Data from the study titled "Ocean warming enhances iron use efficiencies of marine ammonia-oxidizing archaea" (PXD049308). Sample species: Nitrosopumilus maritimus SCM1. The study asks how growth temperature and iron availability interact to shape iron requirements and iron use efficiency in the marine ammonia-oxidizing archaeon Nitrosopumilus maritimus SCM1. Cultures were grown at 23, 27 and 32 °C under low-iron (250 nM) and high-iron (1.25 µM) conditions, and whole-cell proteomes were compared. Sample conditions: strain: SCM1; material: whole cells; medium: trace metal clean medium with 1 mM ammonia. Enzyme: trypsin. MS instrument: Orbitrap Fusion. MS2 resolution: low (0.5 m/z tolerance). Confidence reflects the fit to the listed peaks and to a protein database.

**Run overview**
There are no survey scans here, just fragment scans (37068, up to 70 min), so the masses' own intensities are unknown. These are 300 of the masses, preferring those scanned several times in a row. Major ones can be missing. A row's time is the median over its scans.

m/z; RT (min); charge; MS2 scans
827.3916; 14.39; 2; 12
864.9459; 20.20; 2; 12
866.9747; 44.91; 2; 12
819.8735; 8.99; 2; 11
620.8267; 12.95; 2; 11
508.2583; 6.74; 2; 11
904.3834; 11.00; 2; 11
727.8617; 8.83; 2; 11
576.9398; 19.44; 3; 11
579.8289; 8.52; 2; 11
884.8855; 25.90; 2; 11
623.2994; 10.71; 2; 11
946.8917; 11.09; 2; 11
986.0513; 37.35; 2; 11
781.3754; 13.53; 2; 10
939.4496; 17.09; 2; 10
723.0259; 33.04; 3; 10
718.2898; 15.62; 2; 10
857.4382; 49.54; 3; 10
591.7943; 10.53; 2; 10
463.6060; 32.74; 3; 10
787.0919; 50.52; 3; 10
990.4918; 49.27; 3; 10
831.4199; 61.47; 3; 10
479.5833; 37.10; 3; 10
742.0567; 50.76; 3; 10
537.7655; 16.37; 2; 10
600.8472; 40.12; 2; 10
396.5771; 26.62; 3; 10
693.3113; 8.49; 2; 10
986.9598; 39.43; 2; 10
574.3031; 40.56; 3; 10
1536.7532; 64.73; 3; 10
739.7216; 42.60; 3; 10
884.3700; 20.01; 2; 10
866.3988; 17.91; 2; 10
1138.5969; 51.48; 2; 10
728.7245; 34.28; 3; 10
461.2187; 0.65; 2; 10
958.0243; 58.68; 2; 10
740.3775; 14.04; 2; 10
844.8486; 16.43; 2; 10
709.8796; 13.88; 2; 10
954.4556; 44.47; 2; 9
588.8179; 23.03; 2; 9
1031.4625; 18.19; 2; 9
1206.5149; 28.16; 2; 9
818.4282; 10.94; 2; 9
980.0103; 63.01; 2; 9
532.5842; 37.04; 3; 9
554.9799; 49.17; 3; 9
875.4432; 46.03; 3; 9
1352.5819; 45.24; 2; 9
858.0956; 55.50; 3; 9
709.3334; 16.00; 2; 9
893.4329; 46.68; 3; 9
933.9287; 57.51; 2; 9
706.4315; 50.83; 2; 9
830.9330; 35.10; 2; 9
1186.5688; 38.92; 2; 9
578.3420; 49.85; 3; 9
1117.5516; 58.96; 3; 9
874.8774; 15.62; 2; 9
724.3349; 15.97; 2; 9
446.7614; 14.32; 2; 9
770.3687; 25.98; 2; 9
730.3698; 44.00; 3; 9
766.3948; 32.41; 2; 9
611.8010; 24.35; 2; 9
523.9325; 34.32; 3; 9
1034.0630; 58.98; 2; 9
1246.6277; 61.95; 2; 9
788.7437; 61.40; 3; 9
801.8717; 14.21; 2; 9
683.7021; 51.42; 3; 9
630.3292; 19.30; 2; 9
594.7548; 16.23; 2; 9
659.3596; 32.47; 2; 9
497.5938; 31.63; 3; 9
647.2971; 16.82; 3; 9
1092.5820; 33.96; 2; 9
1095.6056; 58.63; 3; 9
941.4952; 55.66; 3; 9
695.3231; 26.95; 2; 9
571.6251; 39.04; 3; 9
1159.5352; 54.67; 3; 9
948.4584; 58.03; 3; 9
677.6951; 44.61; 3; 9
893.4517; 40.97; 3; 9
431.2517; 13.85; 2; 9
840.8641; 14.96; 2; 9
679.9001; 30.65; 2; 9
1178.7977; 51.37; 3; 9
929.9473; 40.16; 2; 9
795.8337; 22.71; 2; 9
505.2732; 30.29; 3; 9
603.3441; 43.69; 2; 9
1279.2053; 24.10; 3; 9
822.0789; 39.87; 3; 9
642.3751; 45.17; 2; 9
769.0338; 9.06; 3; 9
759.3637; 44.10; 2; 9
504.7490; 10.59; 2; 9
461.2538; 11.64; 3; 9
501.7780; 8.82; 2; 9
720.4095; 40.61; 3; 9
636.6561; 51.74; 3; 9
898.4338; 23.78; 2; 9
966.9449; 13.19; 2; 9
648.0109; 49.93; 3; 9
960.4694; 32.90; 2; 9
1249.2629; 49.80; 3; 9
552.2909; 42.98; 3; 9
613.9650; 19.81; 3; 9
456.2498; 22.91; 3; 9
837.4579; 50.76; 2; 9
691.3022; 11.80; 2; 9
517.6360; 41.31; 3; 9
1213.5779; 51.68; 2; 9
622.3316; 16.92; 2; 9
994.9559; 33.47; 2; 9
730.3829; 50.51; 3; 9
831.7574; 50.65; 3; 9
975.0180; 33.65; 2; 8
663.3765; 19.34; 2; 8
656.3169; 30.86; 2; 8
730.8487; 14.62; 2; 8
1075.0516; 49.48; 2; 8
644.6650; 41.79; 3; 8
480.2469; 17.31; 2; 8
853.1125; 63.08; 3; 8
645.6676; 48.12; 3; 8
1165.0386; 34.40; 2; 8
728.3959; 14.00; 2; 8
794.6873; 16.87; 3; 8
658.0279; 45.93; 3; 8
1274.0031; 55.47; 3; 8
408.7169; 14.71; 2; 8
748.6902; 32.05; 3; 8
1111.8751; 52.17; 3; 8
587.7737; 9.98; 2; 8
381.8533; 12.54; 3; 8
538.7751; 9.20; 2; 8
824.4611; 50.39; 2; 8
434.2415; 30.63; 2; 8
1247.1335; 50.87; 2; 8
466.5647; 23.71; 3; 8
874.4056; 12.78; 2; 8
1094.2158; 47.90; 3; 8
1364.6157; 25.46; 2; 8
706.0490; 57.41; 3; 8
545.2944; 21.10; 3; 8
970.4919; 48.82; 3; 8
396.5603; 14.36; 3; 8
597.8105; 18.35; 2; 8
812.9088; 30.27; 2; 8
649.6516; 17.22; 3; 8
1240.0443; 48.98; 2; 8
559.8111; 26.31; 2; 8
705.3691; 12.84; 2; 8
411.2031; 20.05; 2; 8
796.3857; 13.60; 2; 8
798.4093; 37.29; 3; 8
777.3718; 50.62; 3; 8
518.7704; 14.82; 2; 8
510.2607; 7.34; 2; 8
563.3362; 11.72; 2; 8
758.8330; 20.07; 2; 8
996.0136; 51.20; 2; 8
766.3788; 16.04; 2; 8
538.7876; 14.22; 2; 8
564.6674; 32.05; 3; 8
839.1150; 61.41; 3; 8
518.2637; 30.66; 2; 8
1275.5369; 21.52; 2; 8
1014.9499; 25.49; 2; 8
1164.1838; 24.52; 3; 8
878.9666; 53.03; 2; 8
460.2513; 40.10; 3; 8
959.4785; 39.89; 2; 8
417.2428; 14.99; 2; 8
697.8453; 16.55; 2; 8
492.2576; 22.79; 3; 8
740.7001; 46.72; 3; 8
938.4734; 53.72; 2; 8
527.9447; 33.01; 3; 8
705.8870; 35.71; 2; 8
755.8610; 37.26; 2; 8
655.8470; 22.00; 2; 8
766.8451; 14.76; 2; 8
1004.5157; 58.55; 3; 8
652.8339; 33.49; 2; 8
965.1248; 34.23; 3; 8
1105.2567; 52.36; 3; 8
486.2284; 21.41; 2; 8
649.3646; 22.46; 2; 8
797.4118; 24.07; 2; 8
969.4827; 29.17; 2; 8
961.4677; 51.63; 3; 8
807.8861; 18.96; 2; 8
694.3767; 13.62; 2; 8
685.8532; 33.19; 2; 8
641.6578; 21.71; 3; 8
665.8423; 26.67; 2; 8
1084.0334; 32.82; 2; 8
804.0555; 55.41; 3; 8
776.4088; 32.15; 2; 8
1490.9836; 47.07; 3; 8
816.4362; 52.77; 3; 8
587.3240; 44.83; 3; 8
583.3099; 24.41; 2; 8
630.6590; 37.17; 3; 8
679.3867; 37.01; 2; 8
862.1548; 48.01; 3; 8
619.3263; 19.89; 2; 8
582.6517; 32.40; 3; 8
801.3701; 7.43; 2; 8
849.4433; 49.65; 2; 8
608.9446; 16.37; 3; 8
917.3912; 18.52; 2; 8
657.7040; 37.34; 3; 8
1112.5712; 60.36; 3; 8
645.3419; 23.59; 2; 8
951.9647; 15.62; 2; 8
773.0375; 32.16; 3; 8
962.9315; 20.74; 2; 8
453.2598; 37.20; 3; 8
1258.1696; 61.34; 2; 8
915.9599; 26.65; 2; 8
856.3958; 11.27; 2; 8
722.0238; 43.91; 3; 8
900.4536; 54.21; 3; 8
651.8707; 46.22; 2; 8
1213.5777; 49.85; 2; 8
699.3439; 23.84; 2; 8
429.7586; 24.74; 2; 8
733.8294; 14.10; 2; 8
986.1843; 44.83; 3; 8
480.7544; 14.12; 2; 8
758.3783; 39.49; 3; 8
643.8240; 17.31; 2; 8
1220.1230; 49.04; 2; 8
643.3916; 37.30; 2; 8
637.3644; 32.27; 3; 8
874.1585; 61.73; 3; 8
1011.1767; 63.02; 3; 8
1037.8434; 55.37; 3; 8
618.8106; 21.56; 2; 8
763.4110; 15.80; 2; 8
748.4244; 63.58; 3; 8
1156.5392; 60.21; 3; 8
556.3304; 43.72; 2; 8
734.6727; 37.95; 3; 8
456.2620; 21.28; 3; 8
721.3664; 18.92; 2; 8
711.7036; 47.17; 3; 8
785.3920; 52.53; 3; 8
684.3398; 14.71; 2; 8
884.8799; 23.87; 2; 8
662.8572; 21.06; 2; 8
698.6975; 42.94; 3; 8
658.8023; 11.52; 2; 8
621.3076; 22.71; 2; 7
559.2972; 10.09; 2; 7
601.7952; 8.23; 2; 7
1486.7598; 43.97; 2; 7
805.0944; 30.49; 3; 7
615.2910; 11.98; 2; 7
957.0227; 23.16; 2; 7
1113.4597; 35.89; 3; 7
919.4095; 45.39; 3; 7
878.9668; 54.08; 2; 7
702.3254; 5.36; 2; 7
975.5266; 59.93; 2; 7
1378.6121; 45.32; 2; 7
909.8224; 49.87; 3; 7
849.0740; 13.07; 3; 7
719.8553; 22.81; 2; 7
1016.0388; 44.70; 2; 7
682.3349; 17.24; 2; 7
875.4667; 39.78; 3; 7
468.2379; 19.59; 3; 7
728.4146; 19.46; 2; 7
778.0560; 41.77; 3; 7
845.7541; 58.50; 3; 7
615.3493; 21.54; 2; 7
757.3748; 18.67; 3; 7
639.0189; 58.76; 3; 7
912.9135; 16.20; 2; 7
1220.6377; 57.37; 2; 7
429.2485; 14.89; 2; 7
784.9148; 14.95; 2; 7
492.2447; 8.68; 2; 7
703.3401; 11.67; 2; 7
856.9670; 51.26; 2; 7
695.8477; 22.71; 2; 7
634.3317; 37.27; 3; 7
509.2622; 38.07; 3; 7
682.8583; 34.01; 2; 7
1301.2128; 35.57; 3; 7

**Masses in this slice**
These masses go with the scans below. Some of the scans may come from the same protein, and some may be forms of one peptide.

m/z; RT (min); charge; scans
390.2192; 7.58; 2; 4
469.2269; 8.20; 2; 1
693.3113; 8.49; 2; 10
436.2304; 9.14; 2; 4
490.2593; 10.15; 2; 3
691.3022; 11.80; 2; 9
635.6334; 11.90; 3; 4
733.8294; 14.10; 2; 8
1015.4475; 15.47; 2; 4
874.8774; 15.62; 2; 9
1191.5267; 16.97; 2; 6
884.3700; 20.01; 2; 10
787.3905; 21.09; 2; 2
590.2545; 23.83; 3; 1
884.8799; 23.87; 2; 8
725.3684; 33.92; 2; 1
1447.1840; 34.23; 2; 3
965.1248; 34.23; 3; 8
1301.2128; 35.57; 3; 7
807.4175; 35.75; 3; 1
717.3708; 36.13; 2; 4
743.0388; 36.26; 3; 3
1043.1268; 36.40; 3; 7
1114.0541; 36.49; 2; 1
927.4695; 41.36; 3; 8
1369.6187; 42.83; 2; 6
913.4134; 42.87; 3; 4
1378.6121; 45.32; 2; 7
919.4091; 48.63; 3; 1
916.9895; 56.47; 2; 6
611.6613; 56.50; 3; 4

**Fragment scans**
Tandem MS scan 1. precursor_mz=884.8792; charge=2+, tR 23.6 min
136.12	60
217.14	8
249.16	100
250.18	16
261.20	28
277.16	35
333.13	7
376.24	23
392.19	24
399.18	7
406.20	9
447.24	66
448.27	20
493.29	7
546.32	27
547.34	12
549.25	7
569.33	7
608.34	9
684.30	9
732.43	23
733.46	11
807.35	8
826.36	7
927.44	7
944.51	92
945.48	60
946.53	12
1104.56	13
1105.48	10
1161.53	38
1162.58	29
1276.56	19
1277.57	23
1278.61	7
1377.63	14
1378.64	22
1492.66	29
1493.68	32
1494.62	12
Hits:
* YLDTDGC[Carbamidomethyl]PDWVADNK (confidence 0.99)
From: Thrombospondin type 3 repeat (Nmar_1527, A9A4W9)
Annotated peaks: 261.20 is y2, 376.24 is y3, 447.24 is y4, 546.32 is y5, 732.43 is y6, 944.51 is y8, 1104.56 is y9, 1161.53 is y10, 1276.56 is y11, 1377.63 is y12, 1492.66 is y13, 277.16 is b2, 392.19 is b3, 493.29 is b4, 608.34 is b5, 927.44 is y8-NH3, 807.35 is b7-H2O, 249.16 is a2, 448.27 is y4 M+1, 547.34 is y5 M+1, 733.46 is y6 M+1, 945.48 is y8 M+1, 1105.48 is y9 M+1, 1162.58 is y10 M+1, 1493.68 is y13 M+1

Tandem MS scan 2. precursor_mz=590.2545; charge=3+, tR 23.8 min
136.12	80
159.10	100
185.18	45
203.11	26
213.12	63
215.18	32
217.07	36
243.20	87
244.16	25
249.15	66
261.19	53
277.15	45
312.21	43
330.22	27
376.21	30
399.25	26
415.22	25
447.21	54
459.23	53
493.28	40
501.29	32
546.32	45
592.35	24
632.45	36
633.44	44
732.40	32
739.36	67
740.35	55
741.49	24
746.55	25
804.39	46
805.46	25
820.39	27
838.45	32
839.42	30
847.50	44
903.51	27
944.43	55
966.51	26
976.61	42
The same neutral mass as scan 1, at another charge and at about the same time. The peaks in common include that scan's b2, b4, y2, y3, y4, y5, y6 and y8.
Hits:
* YLDTDGC[Carbamidomethyl]PDWVADNK (confidence 0.99)
From: Thrombospondin type 3 repeat (Nmar_1527, A9A4W9)
Annotated peaks: 261.19 is y2, 376.21 is y3, 447.21 is y4, 546.32 is y5, 732.40 is y6, 847.50 is y7, 944.43 is y8, 277.15 is b2, 493.28 is b4, 243.20 is y2-H2O, 415.22 is y7-H2O++, 249.15 is a2, 136.12 is Y immonium, 159.10 is W immonium

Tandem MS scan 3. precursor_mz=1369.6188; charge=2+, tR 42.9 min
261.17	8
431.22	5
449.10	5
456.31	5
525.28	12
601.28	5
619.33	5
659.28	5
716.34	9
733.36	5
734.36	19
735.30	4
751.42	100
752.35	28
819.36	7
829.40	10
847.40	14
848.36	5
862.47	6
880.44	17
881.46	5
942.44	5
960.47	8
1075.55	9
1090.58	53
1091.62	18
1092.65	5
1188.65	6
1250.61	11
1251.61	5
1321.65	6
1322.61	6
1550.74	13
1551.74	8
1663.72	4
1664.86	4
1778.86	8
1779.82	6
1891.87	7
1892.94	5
Hits:
* LDSDMDGILDINDAC[Carbamidomethyl]PLEPETYNK (confidence 0.99)
From: Thrombospondin type 3 repeat (Nmar_1527, A9A4W9)
Annotated peaks: 261.17 is y2, 525.28 is y4, 751.42 is y6, 880.44 is y7, 1090.58 is y9, 1250.61 is y10, 1321.65 is y11, 1550.74 is y13, 1663.72 is y14, 1778.86 is y15, 1891.87 is y16, 431.22 is b4, 847.40 is b8, 960.47 is b9, 1075.55 is b10, 1188.65 is b11, 733.36 is y6-H2O, 862.47 is y7-H2O, 659.28 is b6-H2O, 716.34 is b7-H2O, 829.40 is b8-H2O, 942.44 is b9-H2O, 819.36 is a8, 734.36 is b7 or y6-NH3, 752.35 is y6 M+1, 848.36 is b8 M+1, 881.46 is y7 M+1, 1091.62 is y9 M+1, 1251.61 is y10 M+1, 1551.74 is y13 M+1, 1664.86 is y14 M+1, 1779.82 is y15 M+1, 1892.94 is y16 M+1

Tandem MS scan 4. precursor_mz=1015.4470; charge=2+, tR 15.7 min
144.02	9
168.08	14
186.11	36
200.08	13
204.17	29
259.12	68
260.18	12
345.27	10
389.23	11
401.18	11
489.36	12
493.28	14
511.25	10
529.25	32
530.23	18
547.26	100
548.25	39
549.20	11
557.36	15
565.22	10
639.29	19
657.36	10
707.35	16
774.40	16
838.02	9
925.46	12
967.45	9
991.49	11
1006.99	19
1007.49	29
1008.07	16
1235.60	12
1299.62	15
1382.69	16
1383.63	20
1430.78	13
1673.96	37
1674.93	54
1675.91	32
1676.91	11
Hits:
* ENYNKFEDTDGC[Carbamidomethyl]PDVVK (confidence 0.90)
From: Thrombospondin type 3 repeat (Nmar_1527, A9A4W9)
Annotated peaks: 345.27 is y3, 557.36 is y5, 774.40 is y7, 925.46 is b7, 657.36 is b11++, 389.23 is b3-H2O, 493.28 is a4

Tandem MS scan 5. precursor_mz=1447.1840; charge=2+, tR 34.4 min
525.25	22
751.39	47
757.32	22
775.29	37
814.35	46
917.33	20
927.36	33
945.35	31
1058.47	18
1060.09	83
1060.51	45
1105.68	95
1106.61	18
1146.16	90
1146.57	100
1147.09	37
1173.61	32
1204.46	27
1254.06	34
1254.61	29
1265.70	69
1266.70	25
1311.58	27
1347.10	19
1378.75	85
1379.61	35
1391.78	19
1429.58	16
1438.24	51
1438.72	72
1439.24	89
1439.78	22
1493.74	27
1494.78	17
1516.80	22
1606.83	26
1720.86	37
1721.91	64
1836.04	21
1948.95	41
Hits:
* LSADTDGDGIIDNLDLC[Carbamidomethyl]PTRPETYNK (confidence 0.99)
From: Thrombospondin type 3 repeat (Nmar_1527, A9A4W9)
Annotated peaks: 525.25 is y4, 751.39 is y6, 1105.68 is y9, 1265.70 is y10, 1378.75 is y11, 1493.74 is y12, 1606.83 is y13, 1720.86 is y14, 1836.04 is y15, 1948.95 is y16, 1060.09 is y18++, 1146.16 is y20++, 1254.06 is y22++, 1311.58 is y23++, 1347.10 is y24++, 775.29 is b8, 945.35 is b10, 1058.47 is b11, 1173.61 is b12, 757.32 is b8-H2O, 814.35 is b9-H2O, 927.36 is b10-H2O, 917.33 is a10, 1438.24 is precursor-H2O++, 1106.61 is y9 M+1, 1266.70 is y10 M+1, 1379.61 is y11 M+1, 1494.78 is y12 M+1

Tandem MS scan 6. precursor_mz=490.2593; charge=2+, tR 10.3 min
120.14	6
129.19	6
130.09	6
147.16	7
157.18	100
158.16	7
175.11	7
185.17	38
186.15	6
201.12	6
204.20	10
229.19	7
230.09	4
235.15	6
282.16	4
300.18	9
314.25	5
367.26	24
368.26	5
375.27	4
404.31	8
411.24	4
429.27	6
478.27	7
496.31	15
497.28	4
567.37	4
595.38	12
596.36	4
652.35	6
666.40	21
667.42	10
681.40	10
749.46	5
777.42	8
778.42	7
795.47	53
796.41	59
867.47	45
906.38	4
Hits:
* AIEAVEYGK (confidence 0.99)
From: 2-isopropylmalate synthase (Nmar_1070, A9A4I8)
Annotated peaks: 147.16 is y1, 204.20 is y2, 367.26 is y3, 496.31 is y4, 595.38 is y5, 666.40 is y6, 795.47 is y7, 185.17 is b2, 314.25 is b3, 129.19 is y1-H2O, 478.27 is y4-H2O, 777.42 is y7-H2O, 157.18 is a2, 497.28 is y4 M+1, 667.42 is y6 M+1

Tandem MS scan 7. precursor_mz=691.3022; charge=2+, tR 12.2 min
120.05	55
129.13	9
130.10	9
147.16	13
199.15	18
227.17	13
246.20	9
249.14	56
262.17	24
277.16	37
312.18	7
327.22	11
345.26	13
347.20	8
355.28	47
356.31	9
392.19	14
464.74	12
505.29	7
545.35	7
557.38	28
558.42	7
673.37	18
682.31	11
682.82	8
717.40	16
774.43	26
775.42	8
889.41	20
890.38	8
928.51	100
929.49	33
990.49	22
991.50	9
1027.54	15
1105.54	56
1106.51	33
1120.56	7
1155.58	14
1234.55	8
Against scan 4, this peptide measures about 648.29 Da lighter. The peaks in common include scan 4's y3, y5 and y7. Shifted by that mass: scan 4's b7 to 277.16 (b2 here).
Hits:
* FEDTDGC[Carbamidomethyl]PDVVK (confidence 0.99)
From: Thrombospondin type 3 repeat (Nmar_1527, A9A4W9)
Annotated peaks: 147.16 is y1, 246.20 is y2, 345.26 is y3, 557.38 is y5, 717.40 is y6, 774.43 is y7, 889.41 is y8, 990.49 is y9, 1105.54 is y10, 1234.55 is y11, 277.16 is b2, 392.19 is b3, 129.13 is y1-H2O, 130.10 is y1-NH3, 327.22 is y3-H2O, 249.14 is a2, 682.31 is precursor-H2O++, 558.42 is y5 M+1, 775.42 is y7 M+1, 890.38 is y8 M+1, 991.50 is y9 M+1, 1106.51 is y10 M+1

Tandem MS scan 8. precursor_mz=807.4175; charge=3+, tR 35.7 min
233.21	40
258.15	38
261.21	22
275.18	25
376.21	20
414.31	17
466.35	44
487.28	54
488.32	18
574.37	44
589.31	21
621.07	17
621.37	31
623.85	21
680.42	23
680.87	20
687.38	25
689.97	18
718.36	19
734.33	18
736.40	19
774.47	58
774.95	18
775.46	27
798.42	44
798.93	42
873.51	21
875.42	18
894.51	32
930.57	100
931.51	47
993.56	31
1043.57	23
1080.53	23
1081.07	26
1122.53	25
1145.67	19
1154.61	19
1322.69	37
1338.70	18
Hits:
* IFDTTLRDGEQTLGVSLSPDQK (confidence 0.90)
From: 2-isopropylmalate synthase (Nmar_1070, A9A4I8)
Annotated peaks: 275.18 is y2, 487.28 is y4, 574.37 is y5, 687.38 is y6, 774.47 is y7, 873.51 is y8, 930.57 is y9, 1043.57 is y10, 1080.53 is y20++, 261.21 is b2, 376.21 is b3, 258.15 is y2-NH3, 680.42 is b12-H2O++, 233.21 is a2, 488.32 is y4 M+1, 931.51 is y9 M+1

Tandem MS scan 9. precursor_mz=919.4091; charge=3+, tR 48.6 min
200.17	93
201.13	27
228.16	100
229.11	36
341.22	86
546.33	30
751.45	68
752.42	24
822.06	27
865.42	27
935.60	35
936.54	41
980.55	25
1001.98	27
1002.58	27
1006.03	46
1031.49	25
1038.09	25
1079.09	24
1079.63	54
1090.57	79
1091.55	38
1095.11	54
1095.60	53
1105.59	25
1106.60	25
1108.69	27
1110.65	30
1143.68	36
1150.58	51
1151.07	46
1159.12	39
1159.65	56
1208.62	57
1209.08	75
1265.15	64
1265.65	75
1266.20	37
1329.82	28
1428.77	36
Hits:
* FDADMDGILDINDAC[Carbamidomethyl]PLEPETYNK (confidence 0.60)
* other (confidence 0.40)
From: Thrombospondin type 3 repeat (Nmar_1527, A9A4W9), if the peptide is right
Annotated peaks: 751.45 is y6, 1090.57 is y9, 1031.49 is y18++, 865.42 is b8, 752.42 is y6 M+1, 1091.55 is y9 M+1

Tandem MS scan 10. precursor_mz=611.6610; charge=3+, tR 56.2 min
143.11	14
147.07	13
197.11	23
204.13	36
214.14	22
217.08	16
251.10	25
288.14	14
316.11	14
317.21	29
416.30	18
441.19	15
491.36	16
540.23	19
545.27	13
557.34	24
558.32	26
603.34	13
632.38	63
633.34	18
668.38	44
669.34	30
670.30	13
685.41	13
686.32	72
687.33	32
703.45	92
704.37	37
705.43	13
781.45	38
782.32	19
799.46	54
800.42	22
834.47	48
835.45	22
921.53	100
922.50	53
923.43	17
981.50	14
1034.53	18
Hits:
* QITDVELLSMASEVLGK (confidence 0.99)
From: 2-isopropylmalate synthase (Nmar_1070, A9A4I8)
Annotated peaks: 147.07 is y1, 204.13 is y2, 317.21 is y3, 416.30 is y4, 545.27 is y5, 632.38 is y6, 703.45 is y7, 834.47 is y8, 921.53 is y9, 1034.53 is y10, 557.34 is b5, 686.32 is b6, 799.46 is b7, 685.41 is y7-H2O, 441.19 is b4-NH3, 540.23 is b5-NH3, 668.38 is b6-H2O, 781.45 is b7-H2O, 981.50 is b9-H2O, 491.36 is b9-H2O++, 214.14 is a2, 633.34 is y6 M+1, 687.33 is b6 M+1, 704.37 is y7 M+1, 782.32 is b7-H2O M+1, 800.42 is b7 M+1, 835.45 is y8 M+1, 922.50 is y9 M+1

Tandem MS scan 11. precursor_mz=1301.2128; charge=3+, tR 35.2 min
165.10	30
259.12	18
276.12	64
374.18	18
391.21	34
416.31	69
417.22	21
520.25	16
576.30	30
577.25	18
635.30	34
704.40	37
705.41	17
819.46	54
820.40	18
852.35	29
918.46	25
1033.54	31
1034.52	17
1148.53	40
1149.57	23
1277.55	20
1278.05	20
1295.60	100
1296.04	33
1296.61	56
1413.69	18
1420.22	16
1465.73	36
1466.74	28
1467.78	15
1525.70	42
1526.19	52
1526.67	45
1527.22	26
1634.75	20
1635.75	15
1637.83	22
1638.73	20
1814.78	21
Hits:
* FQDEDGC[Carbamidomethyl]PDSVVHQTVGDYDGDGIFDDVDQC[Carbamidomethyl]PTAK (confidence 0.90)
From: Thrombospondin type 3 repeat (Nmar_1527, A9A4W9)
Annotated peaks: 416.31 is y4, 576.30 is y5, 704.40 is y6, 819.46 is y7, 918.46 is y8, 1033.54 is y9, 1148.53 is y10, 1295.60 is y11, 1465.73 is y13, 1637.83 is y15, 1525.70 is y28++, 276.12 is b2, 391.21 is b3, 520.25 is b4, 635.30 is b5, 852.35 is b7, 1814.78 is b16, 259.12 is b2-NH3, 374.18 is b3-NH3, 417.22 is y4 M+1, 705.41 is y6 M+1, 820.40 is y7 M+1, 1034.52 is y9 M+1, 1149.57 is y10 M+1, 1466.74 is y13 M+1, 1638.73 is y15 M+1

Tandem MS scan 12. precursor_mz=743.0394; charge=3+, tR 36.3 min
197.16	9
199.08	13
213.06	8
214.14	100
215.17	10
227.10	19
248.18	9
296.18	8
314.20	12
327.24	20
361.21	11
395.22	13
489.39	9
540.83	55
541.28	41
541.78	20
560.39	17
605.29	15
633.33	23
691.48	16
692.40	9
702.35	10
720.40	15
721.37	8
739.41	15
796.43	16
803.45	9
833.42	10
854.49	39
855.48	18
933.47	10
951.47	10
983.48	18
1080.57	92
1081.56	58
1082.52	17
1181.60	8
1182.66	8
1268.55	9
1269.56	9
Hits:
* VNIPDTVGYSTPEYMAQITK (confidence 0.99)
From: 2-isopropylmalate synthase (Nmar_1070, A9A4I8)
Annotated peaks: 248.18 is y2, 361.21 is y3, 489.39 is y4, 560.39 is y5, 691.48 is y6, 854.49 is y7, 983.48 is y8, 1080.57 is y9, 540.83 is y9++, 1181.60 is y10, 1268.55 is y11, 214.14 is b2, 327.24 is b3, 213.06 is b4++, 739.41 is b7, 796.43 is b8, 197.16 is b2-NH3, 692.40 is y6 M+1, 855.48 is y7 M+1, 1081.56 is y9 M+1, 1269.56 is y11 M+1

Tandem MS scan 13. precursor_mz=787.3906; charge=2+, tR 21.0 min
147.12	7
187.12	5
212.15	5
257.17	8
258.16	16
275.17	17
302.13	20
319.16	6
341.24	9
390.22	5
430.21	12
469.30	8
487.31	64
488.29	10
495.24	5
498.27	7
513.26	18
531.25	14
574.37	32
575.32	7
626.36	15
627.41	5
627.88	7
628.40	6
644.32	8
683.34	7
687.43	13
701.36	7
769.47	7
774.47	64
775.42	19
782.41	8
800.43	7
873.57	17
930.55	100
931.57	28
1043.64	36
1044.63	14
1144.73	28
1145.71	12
Relative to scan 8, the neutral mass is about 846.46 Da lighter. The peaks in common include scan 8's y2, y4, y5, y6, y7, y8, y9 and y10.
Hits:
* DGEQTLGVSLSPDQK (confidence 0.99)
From: 2-isopropylmalate synthase (Nmar_1070, A9A4I8)
Annotated peaks: 147.12 is y1, 275.17 is y2, 390.22 is y3, 487.31 is y4, 574.37 is y5, 687.43 is y6, 774.47 is y7, 873.57 is y8, 930.55 is y9, 1043.64 is y10, 1144.73 is y11, 302.13 is b3, 430.21 is b4, 531.25 is b5, 644.32 is b6, 701.36 is b7, 800.43 is b8, 257.17 is y2-H2O, 258.16 is y2-NH3, 469.30 is y4-H2O, 627.88 is y12-H2O++, 513.26 is b5-H2O, 626.36 is b6-H2O, 683.34 is b7-H2O, 782.41 is b8-H2O, 488.29 is y4 M+1, 575.32 is y5 M+1, 775.42 is y7 M+1, 931.57 is y9 M+1, 1044.63 is y10 M+1, 1145.71 is y11 M+1

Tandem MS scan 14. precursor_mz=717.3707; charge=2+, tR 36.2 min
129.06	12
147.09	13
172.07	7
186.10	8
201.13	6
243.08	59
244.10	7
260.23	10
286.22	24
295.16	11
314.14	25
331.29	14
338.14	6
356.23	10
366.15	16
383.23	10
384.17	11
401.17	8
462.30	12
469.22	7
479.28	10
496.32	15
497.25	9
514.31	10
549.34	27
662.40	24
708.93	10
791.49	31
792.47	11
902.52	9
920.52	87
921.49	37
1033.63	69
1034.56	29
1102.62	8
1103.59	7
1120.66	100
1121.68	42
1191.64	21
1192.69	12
Hits:
* AGNASLEELSMALK (confidence 0.99)
From: 2-isopropylmalate synthase (Nmar_1070, A9A4I8)
Annotated peaks: 147.09 is y1, 260.23 is y2, 331.29 is y3, 462.30 is y4, 549.34 is y5, 662.40 is y6, 791.49 is y7, 920.52 is y8, 1033.63 is y9, 1120.66 is y10, 1191.64 is y11, 129.06 is b2, 243.08 is b3, 314.14 is b4, 401.17 is b5, 514.31 is b6, 902.52 is y8-H2O, 1102.62 is y10-H2O, 383.23 is b5-H2O, 384.17 is b5-NH3, 496.32 is b6-H2O, 286.22 is a4, 792.47 is y7 M+1, 921.49 is y8 M+1, 1034.56 is y9 M+1, 1121.68 is y10 M+1, 1192.69 is y11 M+1

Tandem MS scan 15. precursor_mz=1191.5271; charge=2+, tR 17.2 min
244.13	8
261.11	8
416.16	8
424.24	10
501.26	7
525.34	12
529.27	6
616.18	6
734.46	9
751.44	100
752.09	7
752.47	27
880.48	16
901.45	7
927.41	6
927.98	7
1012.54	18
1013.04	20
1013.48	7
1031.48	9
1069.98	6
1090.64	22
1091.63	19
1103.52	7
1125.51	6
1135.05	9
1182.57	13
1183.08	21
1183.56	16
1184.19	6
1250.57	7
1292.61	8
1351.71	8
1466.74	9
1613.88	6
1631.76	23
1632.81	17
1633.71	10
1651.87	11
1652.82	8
Hits:
* DQDGISDGKDTC[Carbamidomethyl]PLEPETYNK (confidence 0.99)
From: Thrombospondin type 3 repeat (Nmar_1527, A9A4W9)
Annotated peaks: 261.11 is y2, 424.24 is y3, 525.34 is y4, 751.44 is y6, 880.48 is y7, 1090.64 is y9, 1250.57 is y10, 1351.71 is y11, 1466.74 is y12, 1651.87 is y14, 927.41 is y16++, 1012.54 is y18++, 1069.98 is y19++, 244.13 is b2, 416.16 is b4, 529.27 is b5, 616.18 is b6, 1031.48 is b10, 1292.61 is b12, 752.09 is b14++, 1631.76 is b15, 1613.88 is b15-H2O, 501.26 is a5, 1182.57 is precursor-H2O++, 1091.63 is y9 M+1, 1632.81 is b15 M+1, 1652.82 is y14 M+1

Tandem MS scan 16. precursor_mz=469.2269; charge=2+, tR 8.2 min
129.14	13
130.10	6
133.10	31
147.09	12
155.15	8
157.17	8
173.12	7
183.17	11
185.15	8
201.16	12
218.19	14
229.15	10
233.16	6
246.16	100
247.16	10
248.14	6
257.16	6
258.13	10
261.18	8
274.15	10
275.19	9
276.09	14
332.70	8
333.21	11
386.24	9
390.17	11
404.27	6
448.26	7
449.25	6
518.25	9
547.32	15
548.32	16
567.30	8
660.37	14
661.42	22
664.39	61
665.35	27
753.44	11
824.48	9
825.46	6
Hits:
* C[Carbamidomethyl]LPYEQK (confidence 0.99)
From: 2-isopropylmalate synthase (Nmar_1070, A9A4I8)
Annotated peaks: 147.09 is y1, 404.27 is y3, 567.30 is y4, 664.39 is y5, 332.70 is y5++, 274.15 is b2, 129.14 is y1-H2O, 258.13 is y2-NH3, 386.24 is y3-H2O, 133.10 is a1, 246.16 is a2, 665.35 is y5 M+1

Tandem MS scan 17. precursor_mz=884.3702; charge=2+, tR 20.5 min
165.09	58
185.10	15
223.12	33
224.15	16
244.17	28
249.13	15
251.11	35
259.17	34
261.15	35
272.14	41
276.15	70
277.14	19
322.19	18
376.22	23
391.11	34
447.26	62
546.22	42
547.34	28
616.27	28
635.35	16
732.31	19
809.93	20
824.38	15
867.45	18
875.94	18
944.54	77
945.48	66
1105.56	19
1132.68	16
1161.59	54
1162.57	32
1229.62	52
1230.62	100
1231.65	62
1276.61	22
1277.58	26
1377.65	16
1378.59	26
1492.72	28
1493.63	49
Hits:
* FQDTDGC[Carbamidomethyl]PDWVADNK (confidence 0.99)
From: Thrombospondin type 3 repeat (Nmar_1527, A9A4W9)
Annotated peaks: 261.15 is y2, 376.22 is y3, 447.26 is y4, 546.22 is y5, 732.31 is y6, 944.54 is y8, 1161.59 is y10, 1276.61 is y11, 1377.65 is y12, 1492.72 is y13, 276.15 is b2, 391.11 is b3, 824.38 is b7, 244.17 is y2-NH3, 259.17 is b2-NH3, 1162.57 is y10 M+1

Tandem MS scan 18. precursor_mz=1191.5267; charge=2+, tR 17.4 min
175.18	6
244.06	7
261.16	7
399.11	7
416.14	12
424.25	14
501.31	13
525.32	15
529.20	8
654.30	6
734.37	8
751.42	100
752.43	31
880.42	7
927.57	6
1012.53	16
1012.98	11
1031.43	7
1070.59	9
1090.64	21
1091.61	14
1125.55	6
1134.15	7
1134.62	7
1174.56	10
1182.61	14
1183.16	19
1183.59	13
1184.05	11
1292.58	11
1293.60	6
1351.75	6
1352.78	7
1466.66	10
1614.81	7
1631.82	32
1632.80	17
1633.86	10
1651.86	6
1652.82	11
Same precursor as scan 15 and at about the same time. Recurring here: that scan's y6, y7, y9, y11, y12, y14, y16++ and y18++.
Hits:
* DQDGISDGKDTC[Carbamidomethyl]PLEPETYNK (confidence 0.99)
From: Thrombospondin type 3 repeat (Nmar_1527, A9A4W9)
Annotated peaks: 261.16 is y2, 424.25 is y3, 525.32 is y4, 654.30 is y5, 751.42 is y6, 880.42 is y7, 1090.64 is y9, 1351.75 is y11, 1466.66 is y12, 1651.86 is y14, 927.57 is y16++, 1012.53 is y18++, 1134.15 is y20++, 244.06 is b2, 416.14 is b4, 529.20 is b5, 1031.43 is b10, 1292.58 is b12, 1631.82 is b15, 734.37 is y6-NH3, 399.11 is b4-NH3, 1614.81 is b15-NH3, 501.31 is a5, 1182.61 is precursor-H2O++, 752.43 is y6 M+1, 1091.61 is y9 M+1, 1293.60 is b12 M+1, 1632.80 is b15 M+1

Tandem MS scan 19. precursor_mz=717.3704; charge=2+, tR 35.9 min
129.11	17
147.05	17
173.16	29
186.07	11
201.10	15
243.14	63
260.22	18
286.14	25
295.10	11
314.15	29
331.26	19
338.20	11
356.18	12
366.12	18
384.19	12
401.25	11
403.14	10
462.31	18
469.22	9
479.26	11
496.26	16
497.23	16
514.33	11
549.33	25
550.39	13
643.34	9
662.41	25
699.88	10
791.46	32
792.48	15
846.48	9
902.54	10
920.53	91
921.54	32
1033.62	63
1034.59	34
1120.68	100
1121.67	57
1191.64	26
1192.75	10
The same precursor as scan 14 and at about the same time. Recurring here: scan 14's y4, y5, y6, y7, y8, y9, y10 and y11.
Hits:
* AGNASLEELSMALK (confidence 0.99)
From: 2-isopropylmalate synthase (Nmar_1070, A9A4I8)
Annotated peaks: 147.05 is y1, 260.22 is y2, 331.26 is y3, 462.31 is y4, 549.33 is y5, 662.41 is y6, 791.46 is y7, 920.53 is y8, 1033.62 is y9, 1120.68 is y10, 1191.64 is y11, 129.11 is b2, 243.14 is b3, 314.15 is b4, 401.25 is b5, 514.33 is b6, 643.34 is b7, 902.54 is y8-H2O, 384.19 is b5-NH3, 496.26 is b6-H2O, 286.14 is a4, 792.48 is y7 M+1, 921.54 is y8 M+1, 1034.59 is y9 M+1, 1121.67 is y10 M+1, 1192.75 is y11 M+1

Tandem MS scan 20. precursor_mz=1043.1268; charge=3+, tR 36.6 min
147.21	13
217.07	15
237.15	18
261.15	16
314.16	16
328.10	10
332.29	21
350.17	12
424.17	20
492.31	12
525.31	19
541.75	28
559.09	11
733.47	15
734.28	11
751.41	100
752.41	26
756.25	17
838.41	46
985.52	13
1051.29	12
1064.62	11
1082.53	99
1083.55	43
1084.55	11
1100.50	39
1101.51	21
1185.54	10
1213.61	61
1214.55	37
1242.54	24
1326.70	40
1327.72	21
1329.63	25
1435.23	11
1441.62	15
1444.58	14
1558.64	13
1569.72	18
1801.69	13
Hits:
* HVIFGDSDGDGILDQNDSC[Carbamidomethyl]PFSPETYNK (confidence 0.99)
From: Thrombospondin type 3 repeat (Nmar_1527, A9A4W9)
Annotated peaks: 147.21 is y1, 261.15 is y2, 424.17 is y3, 525.31 is y4, 751.41 is y6, 838.41 is y7, 985.52 is y8, 1082.53 is y9, 1242.54 is y10, 1329.63 is y11, 1444.58 is y12, 1558.64 is y13, 1801.69 is y15, 237.15 is b2, 350.17 is b3, 756.25 is b7, 1213.61 is b12, 1326.70 is b13, 1441.62 is b14, 1569.72 is b15, 332.29 is b3-H2O, 1185.54 is a12, 541.75 is y9++ or b11-H2O++, 1100.50 is b11 or y19++, 752.41 is y6 M+1, 1083.55 is y9 M+1, 1214.55 is b12 M+1, 1327.72 is b13 M+1

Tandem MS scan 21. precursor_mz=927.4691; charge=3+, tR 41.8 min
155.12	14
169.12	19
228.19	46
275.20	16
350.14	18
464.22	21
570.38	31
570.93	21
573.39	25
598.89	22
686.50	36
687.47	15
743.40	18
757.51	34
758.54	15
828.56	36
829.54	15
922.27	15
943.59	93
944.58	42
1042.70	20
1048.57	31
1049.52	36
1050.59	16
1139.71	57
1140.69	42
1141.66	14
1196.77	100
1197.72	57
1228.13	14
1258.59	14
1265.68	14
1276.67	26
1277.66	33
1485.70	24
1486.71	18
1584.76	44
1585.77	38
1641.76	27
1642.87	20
Hits:
* LNVDGQDHIGTDYGVGPVDAALNAIQK (confidence 0.99)
From: 2-isopropylmalate synthase (Nmar_1070, A9A4I8)
Annotated peaks: 275.20 is y2, 573.39 is y5, 686.50 is y6, 757.51 is y7, 828.56 is y8, 943.59 is y9, 1042.70 is y10, 1139.71 is y11, 570.38 is y11++, 1196.77 is y12, 598.89 is y12++, 228.19 is b2, 1049.52 is b10, 1265.68 is b12, 1485.70 is b14, 743.40 is b14++, 1584.76 is b15, 1641.76 is b16, 687.47 is y6 M+1, 829.54 is y8 M+1, 944.58 is y9 M+1, 1050.59 is b10 M+1, 1140.69 is y11 M+1, 1197.72 is y12 M+1, 1486.71 is b14 M+1, 1585.77 is b15 M+1, 1642.87 is b16 M+1

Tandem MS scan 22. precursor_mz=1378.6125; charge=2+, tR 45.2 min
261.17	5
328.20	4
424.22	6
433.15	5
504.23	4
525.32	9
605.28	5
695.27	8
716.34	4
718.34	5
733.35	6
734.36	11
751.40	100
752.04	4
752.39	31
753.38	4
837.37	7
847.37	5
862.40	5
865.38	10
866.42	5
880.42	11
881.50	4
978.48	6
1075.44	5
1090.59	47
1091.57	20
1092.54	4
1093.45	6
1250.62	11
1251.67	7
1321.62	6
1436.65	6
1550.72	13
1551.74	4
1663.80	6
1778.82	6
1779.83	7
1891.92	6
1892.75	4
Hits:
* FDADMDGILDINDAC[Carbamidomethyl]PLEPETYNK (confidence 0.99)
From: Thrombospondin type 3 repeat (Nmar_1527, A9A4W9)
Annotated peaks: 261.17 is y2, 424.22 is y3, 525.32 is y4, 751.40 is y6, 880.42 is y7, 1090.59 is y9, 1250.62 is y10, 1321.62 is y11, 1436.65 is y12, 1550.72 is y13, 1663.80 is y14, 1778.82 is y15, 1891.92 is y16, 695.27 is b6, 865.38 is b8, 978.48 is b9, 1093.45 is b10, 733.35 is y6-H2O, 862.40 is y7-H2O, 847.37 is b8-H2O, 1075.44 is b10-H2O, 837.37 is a8, 734.36 is y6-NH3 or b7-H2O, 866.42 is b8 M+1, 881.50 is y7 M+1, 1091.57 is y9 M+1, 1251.67 is y10 M+1, 1551.74 is y13 M+1, 1779.83 is y15 M+1, 1892.75 is y16 M+1

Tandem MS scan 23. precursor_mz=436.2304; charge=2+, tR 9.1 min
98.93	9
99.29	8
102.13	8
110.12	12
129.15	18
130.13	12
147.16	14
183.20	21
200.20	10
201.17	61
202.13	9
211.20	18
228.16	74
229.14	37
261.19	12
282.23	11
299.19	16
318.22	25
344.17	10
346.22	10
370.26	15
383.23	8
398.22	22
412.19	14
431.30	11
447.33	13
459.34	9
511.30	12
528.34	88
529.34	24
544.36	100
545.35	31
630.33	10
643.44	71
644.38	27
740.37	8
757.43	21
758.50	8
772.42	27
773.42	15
Hits:
* VEDPLGNK (confidence 0.99)
From: 2-isopropylmalate synthase (Nmar_1070, A9A4I8)
Annotated peaks: 147.16 is y1, 261.19 is y2, 318.22 is y3, 431.30 is y4, 528.34 is y5, 643.44 is y6, 772.42 is y7, 344.17 is b3, 129.15 is y1-H2O, 511.30 is y5-NH3, 211.20 is b2-H2O, 201.17 is a2, 529.34 is y5 M+1, 644.38 is y6 M+1, 773.42 is y7 M+1

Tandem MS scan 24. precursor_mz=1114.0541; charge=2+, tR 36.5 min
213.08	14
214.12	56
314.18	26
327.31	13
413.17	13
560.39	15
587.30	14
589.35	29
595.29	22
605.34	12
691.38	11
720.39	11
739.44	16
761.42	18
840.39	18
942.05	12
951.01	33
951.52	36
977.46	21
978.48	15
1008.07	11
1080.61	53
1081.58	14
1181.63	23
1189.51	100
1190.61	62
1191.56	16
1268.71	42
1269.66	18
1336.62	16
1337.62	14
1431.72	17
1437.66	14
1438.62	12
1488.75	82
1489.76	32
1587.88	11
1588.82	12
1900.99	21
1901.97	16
Same neutral mass as scan 12, at another charge and at about the same time. Recurring here: that scan's b2, b3, b7, y5, y6, y9, y10 and y11.
Hits:
* VNIPDTVGYSTPEYMAQITK (confidence 0.99)
From: 2-isopropylmalate synthase (Nmar_1070, A9A4I8)
Annotated peaks: 560.39 is y5, 691.38 is y6, 1080.61 is y9, 1181.63 is y10, 1268.71 is y11, 1431.72 is y12, 1488.75 is y13, 1587.88 is y14, 1900.99 is y17, 951.01 is y17++, 214.12 is b2, 327.31 is b3, 739.44 is b7, 942.05 is y17-H2O++, 1081.58 is y9 M+1, 1269.66 is y11 M+1, 1489.76 is y13 M+1, 1588.82 is y14 M+1, 1901.97 is y17 M+1

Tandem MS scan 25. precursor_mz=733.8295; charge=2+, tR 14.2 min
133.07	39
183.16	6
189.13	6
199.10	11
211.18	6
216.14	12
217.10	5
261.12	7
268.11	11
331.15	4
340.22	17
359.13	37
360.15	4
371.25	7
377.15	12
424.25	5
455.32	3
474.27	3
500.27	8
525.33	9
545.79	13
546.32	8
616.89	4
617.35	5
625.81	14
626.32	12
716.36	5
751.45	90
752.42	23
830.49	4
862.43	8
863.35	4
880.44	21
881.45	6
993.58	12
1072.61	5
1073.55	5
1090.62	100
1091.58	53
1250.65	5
Compared with scan 18, the neutral mass is about 915.39 Da lighter. Shared peaks include that scan's y2, y3, y4, y6, y7 and y9. Moved by the same mass: that scan's b12 to 377.15 (b3 here), b15 to 716.36 (b6 here).
Hits:
* DTC[Carbamidomethyl]PLEPETYNK (confidence 0.99)
From: Thrombospondin type 3 repeat (Nmar_1527, A9A4W9)
Annotated peaks: 261.12 is y2, 424.25 is y3, 525.33 is y4, 751.45 is y6, 880.44 is y7, 993.58 is y8, 1090.62 is y9, 545.79 is y9++, 1250.65 is y10, 625.81 is y10++, 217.10 is b2, 377.15 is b3, 474.27 is b4, 716.36 is b6, 862.43 is y7-H2O, 1072.61 is y9-H2O, 1073.55 is y9-NH3, 616.89 is y10-H2O++, 199.10 is b2-H2O, 359.13 is b3-H2O, 189.13 is a2, 752.42 is y6 M+1, 881.45 is y7 M+1, 1091.58 is y9 M+1

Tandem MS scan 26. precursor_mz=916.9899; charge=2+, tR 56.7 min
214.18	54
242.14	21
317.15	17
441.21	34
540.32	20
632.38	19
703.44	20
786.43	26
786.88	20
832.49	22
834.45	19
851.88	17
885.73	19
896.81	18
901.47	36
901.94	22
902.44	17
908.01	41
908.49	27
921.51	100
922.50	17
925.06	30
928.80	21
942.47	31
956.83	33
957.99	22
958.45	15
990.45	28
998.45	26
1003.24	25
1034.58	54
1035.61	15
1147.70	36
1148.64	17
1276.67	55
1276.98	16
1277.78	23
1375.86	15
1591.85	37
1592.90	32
Same neutral mass as scan 10, at another charge and at about the same time. Recurring here: that scan's y3, y6, y7, y8, y9 and y10.
Hits:
* QITDVELLSMASEVLGK (confidence 0.99)
From: 2-isopropylmalate synthase (Nmar_1070, A9A4I8)
Annotated peaks: 317.15 is y3, 632.38 is y6, 703.44 is y7, 834.45 is y8, 921.51 is y9, 1034.58 is y10, 1147.70 is y11, 1276.67 is y12, 1375.86 is y13, 1591.85 is y15, 242.14 is b2, 441.21 is b4-NH3, 540.32 is b5-NH3, 214.18 is a2, 908.01 is precursor-H2O++, 922.50 is y9 M+1, 1035.61 is y10 M+1, 1148.64 is y11 M+1, 1592.90 is y15 M+1

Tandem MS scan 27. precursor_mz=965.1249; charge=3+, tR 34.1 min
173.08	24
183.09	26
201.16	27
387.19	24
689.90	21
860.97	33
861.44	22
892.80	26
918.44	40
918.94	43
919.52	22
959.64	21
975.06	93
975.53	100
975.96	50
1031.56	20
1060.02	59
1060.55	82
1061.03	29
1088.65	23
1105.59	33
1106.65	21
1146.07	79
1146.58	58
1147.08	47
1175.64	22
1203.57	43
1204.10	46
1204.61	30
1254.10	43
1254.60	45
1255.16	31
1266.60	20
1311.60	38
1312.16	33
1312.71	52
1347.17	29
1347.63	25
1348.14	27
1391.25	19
The same neutral mass as scan 5, at another charge and at about the same time. Recurring here: that scan's y9, y18++, y20++, y22++, y23++ and y24++.
Hits:
* LSADTDGDGIIDNLDLC[Carbamidomethyl]PTRPETYNK (confidence 0.90)
From: Thrombospondin type 3 repeat (Nmar_1527, A9A4W9)
Annotated peaks: 1105.59 is y9, 689.90 is y11++, 860.97 is y14++, 918.44 is y15++, 975.06 is y16++, 1031.56 is y17++, 1060.02 is y18++, 1146.07 is y20++, 1203.57 is y21++, 1254.10 is y22++, 1311.60 is y23++, 1347.17 is y24++, 201.16 is b2, 387.19 is b4, 1088.65 is y9-NH3, 183.09 is b2-H2O, 173.08 is a2, 892.80 is y24-H2O+++ or y24-NH3+++, 1106.65 is y9 M+1

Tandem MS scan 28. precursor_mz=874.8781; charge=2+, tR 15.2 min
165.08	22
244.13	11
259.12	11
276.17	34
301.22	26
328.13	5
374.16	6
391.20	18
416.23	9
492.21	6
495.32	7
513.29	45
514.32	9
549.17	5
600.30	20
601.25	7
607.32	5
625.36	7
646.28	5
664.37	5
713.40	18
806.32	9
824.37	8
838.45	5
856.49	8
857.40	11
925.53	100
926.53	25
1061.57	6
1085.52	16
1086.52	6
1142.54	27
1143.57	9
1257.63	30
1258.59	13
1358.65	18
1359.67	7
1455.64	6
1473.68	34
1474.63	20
Hits:
* FQDTDGC[Carbamidomethyl]PDLSPDGPK (confidence 0.99)
From: Thrombospondin type 3 repeat (Nmar_1527, A9A4W9)
Annotated peaks: 244.13 is y2, 301.22 is y3, 416.23 is y4, 513.29 is y5, 600.30 is y6, 713.40 is y7, 925.53 is y9, 1085.52 is y10, 1142.54 is y11, 1257.63 is y12, 1358.65 is y13, 1473.68 is y14, 276.17 is b2, 391.20 is b3, 492.21 is b4, 607.32 is b5, 664.37 is b6, 824.37 is b7, 495.32 is y5-H2O, 1455.64 is y14-H2O, 259.12 is b2-NH3, 374.16 is b3-NH3, 646.28 is b6-H2O, 806.32 is b7-H2O, 514.32 is y5 M+1, 601.25 is y6 M+1, 926.53 is y9 M+1, 1086.52 is y10 M+1, 1143.57 is y11 M+1, 1258.59 is y12 M+1, 1359.67 is y13 M+1, 1474.63 is y14 M+1

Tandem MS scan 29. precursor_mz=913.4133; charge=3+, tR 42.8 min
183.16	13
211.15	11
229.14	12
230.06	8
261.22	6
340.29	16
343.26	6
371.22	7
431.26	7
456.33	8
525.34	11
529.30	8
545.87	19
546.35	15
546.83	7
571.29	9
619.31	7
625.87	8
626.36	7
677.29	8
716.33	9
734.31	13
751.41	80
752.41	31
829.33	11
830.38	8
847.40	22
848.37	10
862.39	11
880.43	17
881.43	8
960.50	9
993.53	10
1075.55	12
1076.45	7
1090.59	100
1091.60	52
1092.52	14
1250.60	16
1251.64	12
The same neutral mass as scan 3, at another charge and at about the same time. Shared peaks include scan 3's b9, b10, y2, y4, y6, y7, y9 and y10.
Hits:
* LDSDMDGILDINDAC[Carbamidomethyl]PLEPETYNK (confidence 0.99)
From: Thrombospondin type 3 repeat (Nmar_1527, A9A4W9)
Annotated peaks: 261.22 is y2, 525.34 is y4, 751.41 is y6, 880.43 is y7, 993.53 is y8, 1090.59 is y9, 545.87 is y9++, 1250.60 is y10, 625.87 is y10++, 229.14 is b2, 431.26 is b4, 677.29 is b6, 734.31 is b7, 847.40 is b8, 960.50 is b9, 1075.55 is b10, 862.39 is y7-H2O, 211.15 is b2-H2O, 716.33 is b7-H2O, 829.33 is b8-H2O, 752.41 is y6 M+1, 848.37 is b8 M+1, 881.43 is y7 M+1, 1076.45 is b10 M+1, 1091.60 is y9 M+1, 1251.64 is y10 M+1

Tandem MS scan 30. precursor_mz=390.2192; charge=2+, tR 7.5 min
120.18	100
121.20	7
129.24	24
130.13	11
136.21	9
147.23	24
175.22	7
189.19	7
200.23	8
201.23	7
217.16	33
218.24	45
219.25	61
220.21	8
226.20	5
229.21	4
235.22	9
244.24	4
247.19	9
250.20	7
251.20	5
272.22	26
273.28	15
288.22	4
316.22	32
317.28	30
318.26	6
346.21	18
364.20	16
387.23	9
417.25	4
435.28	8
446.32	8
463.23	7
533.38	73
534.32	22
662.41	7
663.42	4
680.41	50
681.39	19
Hits:
* VFSEVAK (confidence 0.99)
From: 2-isopropylmalate synthase (Nmar_1070, A9A4I8)
Annotated peaks: 147.23 is y1, 218.24 is y2, 317.28 is y3, 446.32 is y4, 533.38 is y5, 680.41 is y6, 247.19 is b2, 463.23 is b4, 129.24 is y1-H2O, 200.23 is y2-H2O, 662.41 is y6-H2O, 229.21 is b2-H2O, 316.22 is b3-H2O, 219.25 is a2, 435.28 is a4, 120.18 is F immonium, 534.32 is y5 M+1, 681.39 is y6 M+1

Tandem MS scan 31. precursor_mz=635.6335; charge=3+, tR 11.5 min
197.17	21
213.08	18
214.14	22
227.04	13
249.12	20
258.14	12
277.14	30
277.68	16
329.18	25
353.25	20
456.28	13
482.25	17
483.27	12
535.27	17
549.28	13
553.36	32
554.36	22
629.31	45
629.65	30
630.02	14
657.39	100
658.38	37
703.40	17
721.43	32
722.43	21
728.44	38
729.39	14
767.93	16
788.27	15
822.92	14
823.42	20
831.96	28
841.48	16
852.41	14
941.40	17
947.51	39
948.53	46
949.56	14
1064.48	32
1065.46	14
Hits:
* YLDKDGC[Carbamidomethyl]PDIAPEQQR (confidence 0.90)
From: Thrombospondin type 3 repeat (Nmar_1527, A9A4W9)
Annotated peaks: 657.39 is y5, 329.18 is y5++, 728.44 is y6, 841.48 is y7, 277.14 is b2, 852.41 is b7, 1064.48 is b9, 823.42 is y7-H2O, 249.12 is a2, 629.65 is precursor-H2O+++, 658.38 is y5 M+1, 729.39 is y6 M+1, 1065.46 is b9 M+1

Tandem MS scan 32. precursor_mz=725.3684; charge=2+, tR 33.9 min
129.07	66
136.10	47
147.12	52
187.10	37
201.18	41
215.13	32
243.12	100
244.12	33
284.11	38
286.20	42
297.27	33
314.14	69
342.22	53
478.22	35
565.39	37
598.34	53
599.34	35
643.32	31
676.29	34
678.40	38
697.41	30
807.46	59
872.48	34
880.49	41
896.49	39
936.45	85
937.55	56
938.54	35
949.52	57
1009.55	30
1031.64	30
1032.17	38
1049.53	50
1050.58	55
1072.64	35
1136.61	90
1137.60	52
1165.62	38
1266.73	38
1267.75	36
Relative to scan 14, this peptide measures about 16.00 Da heavier. The peaks in common include scan 14's b2, b3, b4 and y1. Moved by the same mass: scan 14's y4 to 478.22, y5 to 565.39, y6 to 678.40, y7 to 807.46, y8 to 936.45.
Hits:
* AGNASLEELSM[Oxidation]ALK (confidence 0.99)
From: 2-isopropylmalate synthase (Nmar_1070, A9A4I8)
Annotated peaks: 147.12 is y1, 478.22 is y4, 565.39 is y5, 678.40 is y6, 807.46 is y7, 936.45 is y8, 1049.53 is y9, 1136.61 is y10, 129.07 is b2, 243.12 is b3, 314.14 is b4, 643.32 is b7, 215.13 is a3, 286.20 is a4, 937.55 is y8 M+1, 1137.60 is y10 M+1

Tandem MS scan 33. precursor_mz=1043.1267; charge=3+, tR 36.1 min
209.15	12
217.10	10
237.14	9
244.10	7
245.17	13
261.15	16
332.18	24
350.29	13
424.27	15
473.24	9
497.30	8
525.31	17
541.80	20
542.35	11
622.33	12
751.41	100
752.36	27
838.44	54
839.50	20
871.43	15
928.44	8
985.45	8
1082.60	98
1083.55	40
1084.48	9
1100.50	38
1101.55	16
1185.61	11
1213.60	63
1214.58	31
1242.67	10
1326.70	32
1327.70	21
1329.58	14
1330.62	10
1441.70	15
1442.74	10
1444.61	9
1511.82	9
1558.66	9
Same precursor as scan 20 and at about the same time. The peaks in common include scan 20's y6, y7, y8, y9, y10, y11, y12 and y13.
Hits:
* HVIFGDSDGDGILDQNDSC[Carbamidomethyl]PFSPETYNK (confidence 0.99)
From: Thrombospondin type 3 repeat (Nmar_1527, A9A4W9)
Annotated peaks: 261.15 is y2, 424.27 is y3, 525.31 is y4, 751.41 is y6, 838.44 is y7, 985.45 is y8, 1082.60 is y9, 1242.67 is y10, 1329.58 is y11, 1444.61 is y12, 1558.66 is y13, 237.14 is b2, 350.29 is b3, 497.30 is b4, 871.43 is b8, 928.44 is b9, 1213.60 is b12, 1326.70 is b13, 1441.70 is b14, 244.10 is y2-NH3, 332.18 is b3-H2O, 209.15 is a2, 1185.61 is a12, 541.80 is y9++ or b11-H2O++, 1100.50 is b11 or y19++, 752.36 is y6 M+1, 839.50 is y7 M+1, 1083.55 is y9 M+1, 1214.58 is b12 M+1, 1327.70 is b13 M+1, 1330.62 is y11 M+1, 1442.74 is b14 M+1

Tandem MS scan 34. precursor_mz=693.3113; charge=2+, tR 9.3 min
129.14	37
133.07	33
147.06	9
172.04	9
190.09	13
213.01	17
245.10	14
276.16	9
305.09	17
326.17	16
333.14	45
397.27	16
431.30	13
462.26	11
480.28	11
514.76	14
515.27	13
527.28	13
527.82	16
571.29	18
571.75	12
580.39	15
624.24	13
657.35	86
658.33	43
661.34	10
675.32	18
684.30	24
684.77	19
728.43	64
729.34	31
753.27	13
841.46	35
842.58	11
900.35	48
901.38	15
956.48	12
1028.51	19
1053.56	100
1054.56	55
Compared with scan 31, the neutral mass is about 519.27 Da lighter. Recurring here: scan 31's y5, y6 and y7. Moved by the same mass: that scan's b7 to 333.14 (b3 here).
Hits:
* DGC[Carbamidomethyl]PDIAPEQQR (confidence 0.99)
From: Thrombospondin type 3 repeat (Nmar_1527, A9A4W9)
Annotated peaks: 431.30 is y3, 657.35 is y5, 728.43 is y6, 841.46 is y7, 956.48 is y8, 1053.56 is y9, 333.14 is b3, 305.09 is a3, 527.28 is b5-H2O or y9++, 684.30 is precursor-H2O++, 842.58 is y7 M+1, 1054.56 is y9 M+1

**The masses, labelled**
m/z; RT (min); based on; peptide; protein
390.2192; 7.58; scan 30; VFSEVAK; 2-isopropylmalate synthase (A9A4I8)
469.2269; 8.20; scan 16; C[Carbamidomethyl]LPYEQK; 2-isopropylmalate synthase (A9A4I8)
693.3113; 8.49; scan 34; DGC[Carbamidomethyl]PDIAPEQQR; Thrombospondin type 3 repeat (A9A4W9)
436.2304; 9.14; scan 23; VEDPLGNK; 2-isopropylmalate synthase (A9A4I8)
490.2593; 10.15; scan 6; AIEAVEYGK; 2-isopropylmalate synthase (A9A4I8)
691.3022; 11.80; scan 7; FEDTDGC[Carbamidomethyl]PDVVK; Thrombospondin type 3 repeat (A9A4W9)
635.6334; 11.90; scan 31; YLDKDGC[Carbamidomethyl]PDIAPEQQR; Thrombospondin type 3 repeat (A9A4W9)
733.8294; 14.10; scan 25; DTC[Carbamidomethyl]PLEPETYNK; Thrombospondin type 3 repeat (A9A4W9)
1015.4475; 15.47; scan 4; ENYNKFEDTDGC[Carbamidomethyl]PDVVK; Thrombospondin type 3 repeat (A9A4W9)
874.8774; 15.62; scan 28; FQDTDGC[Carbamidomethyl]PDLSPDGPK; Thrombospondin type 3 repeat (A9A4W9)
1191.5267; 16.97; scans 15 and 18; DQDGISDGKDTC[Carbamidomethyl]PLEPETYNK; Thrombospondin type 3 repeat (A9A4W9)
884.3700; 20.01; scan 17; FQDTDGC[Carbamidomethyl]PDWVADNK; Thrombospondin type 3 repeat (A9A4W9)
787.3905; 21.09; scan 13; DGEQTLGVSLSPDQK; 2-isopropylmalate synthase (A9A4I8)
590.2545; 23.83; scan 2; YLDTDGC[Carbamidomethyl]PDWVADNK; Thrombospondin type 3 repeat (A9A4W9)
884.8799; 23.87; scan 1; YLDTDGC[Carbamidomethyl]PDWVADNK; Thrombospondin type 3 repeat (A9A4W9)
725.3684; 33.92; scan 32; AGNASLEELSM[Oxidation]ALK; 2-isopropylmalate synthase (A9A4I8)
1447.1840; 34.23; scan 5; LSADTDGDGIIDNLDLC[Carbamidomethyl]PTRPETYNK; Thrombospondin type 3 repeat (A9A4W9)
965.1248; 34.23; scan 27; LSADTDGDGIIDNLDLC[Carbamidomethyl]PTRPETYNK; Thrombospondin type 3 repeat (A9A4W9)
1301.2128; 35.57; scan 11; FQDEDGC[Carbamidomethyl]PDSVVHQTVGDYDGDGIFDDVDQC[Carbamidomethyl]PTAK; Thrombospondin type 3 repeat (A9A4W9)
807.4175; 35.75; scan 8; IFDTTLRDGEQTLGVSLSPDQK; 2-isopropylmalate synthase (A9A4I8)
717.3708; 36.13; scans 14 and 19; AGNASLEELSMALK; 2-isopropylmalate synthase (A9A4I8)
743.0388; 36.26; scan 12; VNIPDTVGYSTPEYMAQITK; 2-isopropylmalate synthase (A9A4I8)
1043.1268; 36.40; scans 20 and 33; HVIFGDSDGDGILDQNDSC[Carbamidomethyl]PFSPETYNK; Thrombospondin type 3 repeat (A9A4W9)
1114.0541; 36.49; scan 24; VNIPDTVGYSTPEYMAQITK; 2-isopropylmalate synthase (A9A4I8)
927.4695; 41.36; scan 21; LNVDGQDHIGTDYGVGPVDAALNAIQK; 2-isopropylmalate synthase (A9A4I8)
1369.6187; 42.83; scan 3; LDSDMDGILDINDAC[Carbamidomethyl]PLEPETYNK; Thrombospondin type 3 repeat (A9A4W9)
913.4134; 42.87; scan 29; LDSDMDGILDINDAC[Carbamidomethyl]PLEPETYNK; Thrombospondin type 3 repeat (A9A4W9)
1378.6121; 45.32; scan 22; FDADMDGILDINDAC[Carbamidomethyl]PLEPETYNK; Thrombospondin type 3 repeat (A9A4W9)
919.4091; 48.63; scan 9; FDADMDGILDINDAC[Carbamidomethyl]PLEPETYNK (uncertain); Thrombospondin type 3 repeat (A9A4W9), if the peptide is right
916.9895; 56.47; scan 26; QITDVELLSMASEVLGK; 2-isopropylmalate synthase (A9A4I8)
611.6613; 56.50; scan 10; QITDVELLSMASEVLGK; 2-isopropylmalate synthase (A9A4I8)

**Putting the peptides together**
- Scans 1, 2, 3, 4, 5, 7, 11, 15, 17, 18, 20, 22, 25, 27, 28, 29, 31, 33 and 34: 14 peptides of Thrombospondin type 3 repeat (Nmar_1527, A9A4W9). These scans cover residues 93-108, 152-172, 254-339, 354-377, 464-498, 504-518, 559-582 and 671-686 of its 722 residues. Scan 9 may belong here too.
- Scans 6, 8, 10, 12, 13, 14, 16, 19, 21, 23, 24, 26, 30 and 32: 10 peptides of 2-isopropylmalate synthase (Nmar_1070, A9A4I8). These scans cover residues 6-27, 117-125, 149-155, 161-180, 227-247, 359-375, 403-429 and 461-468 of its 505 residues.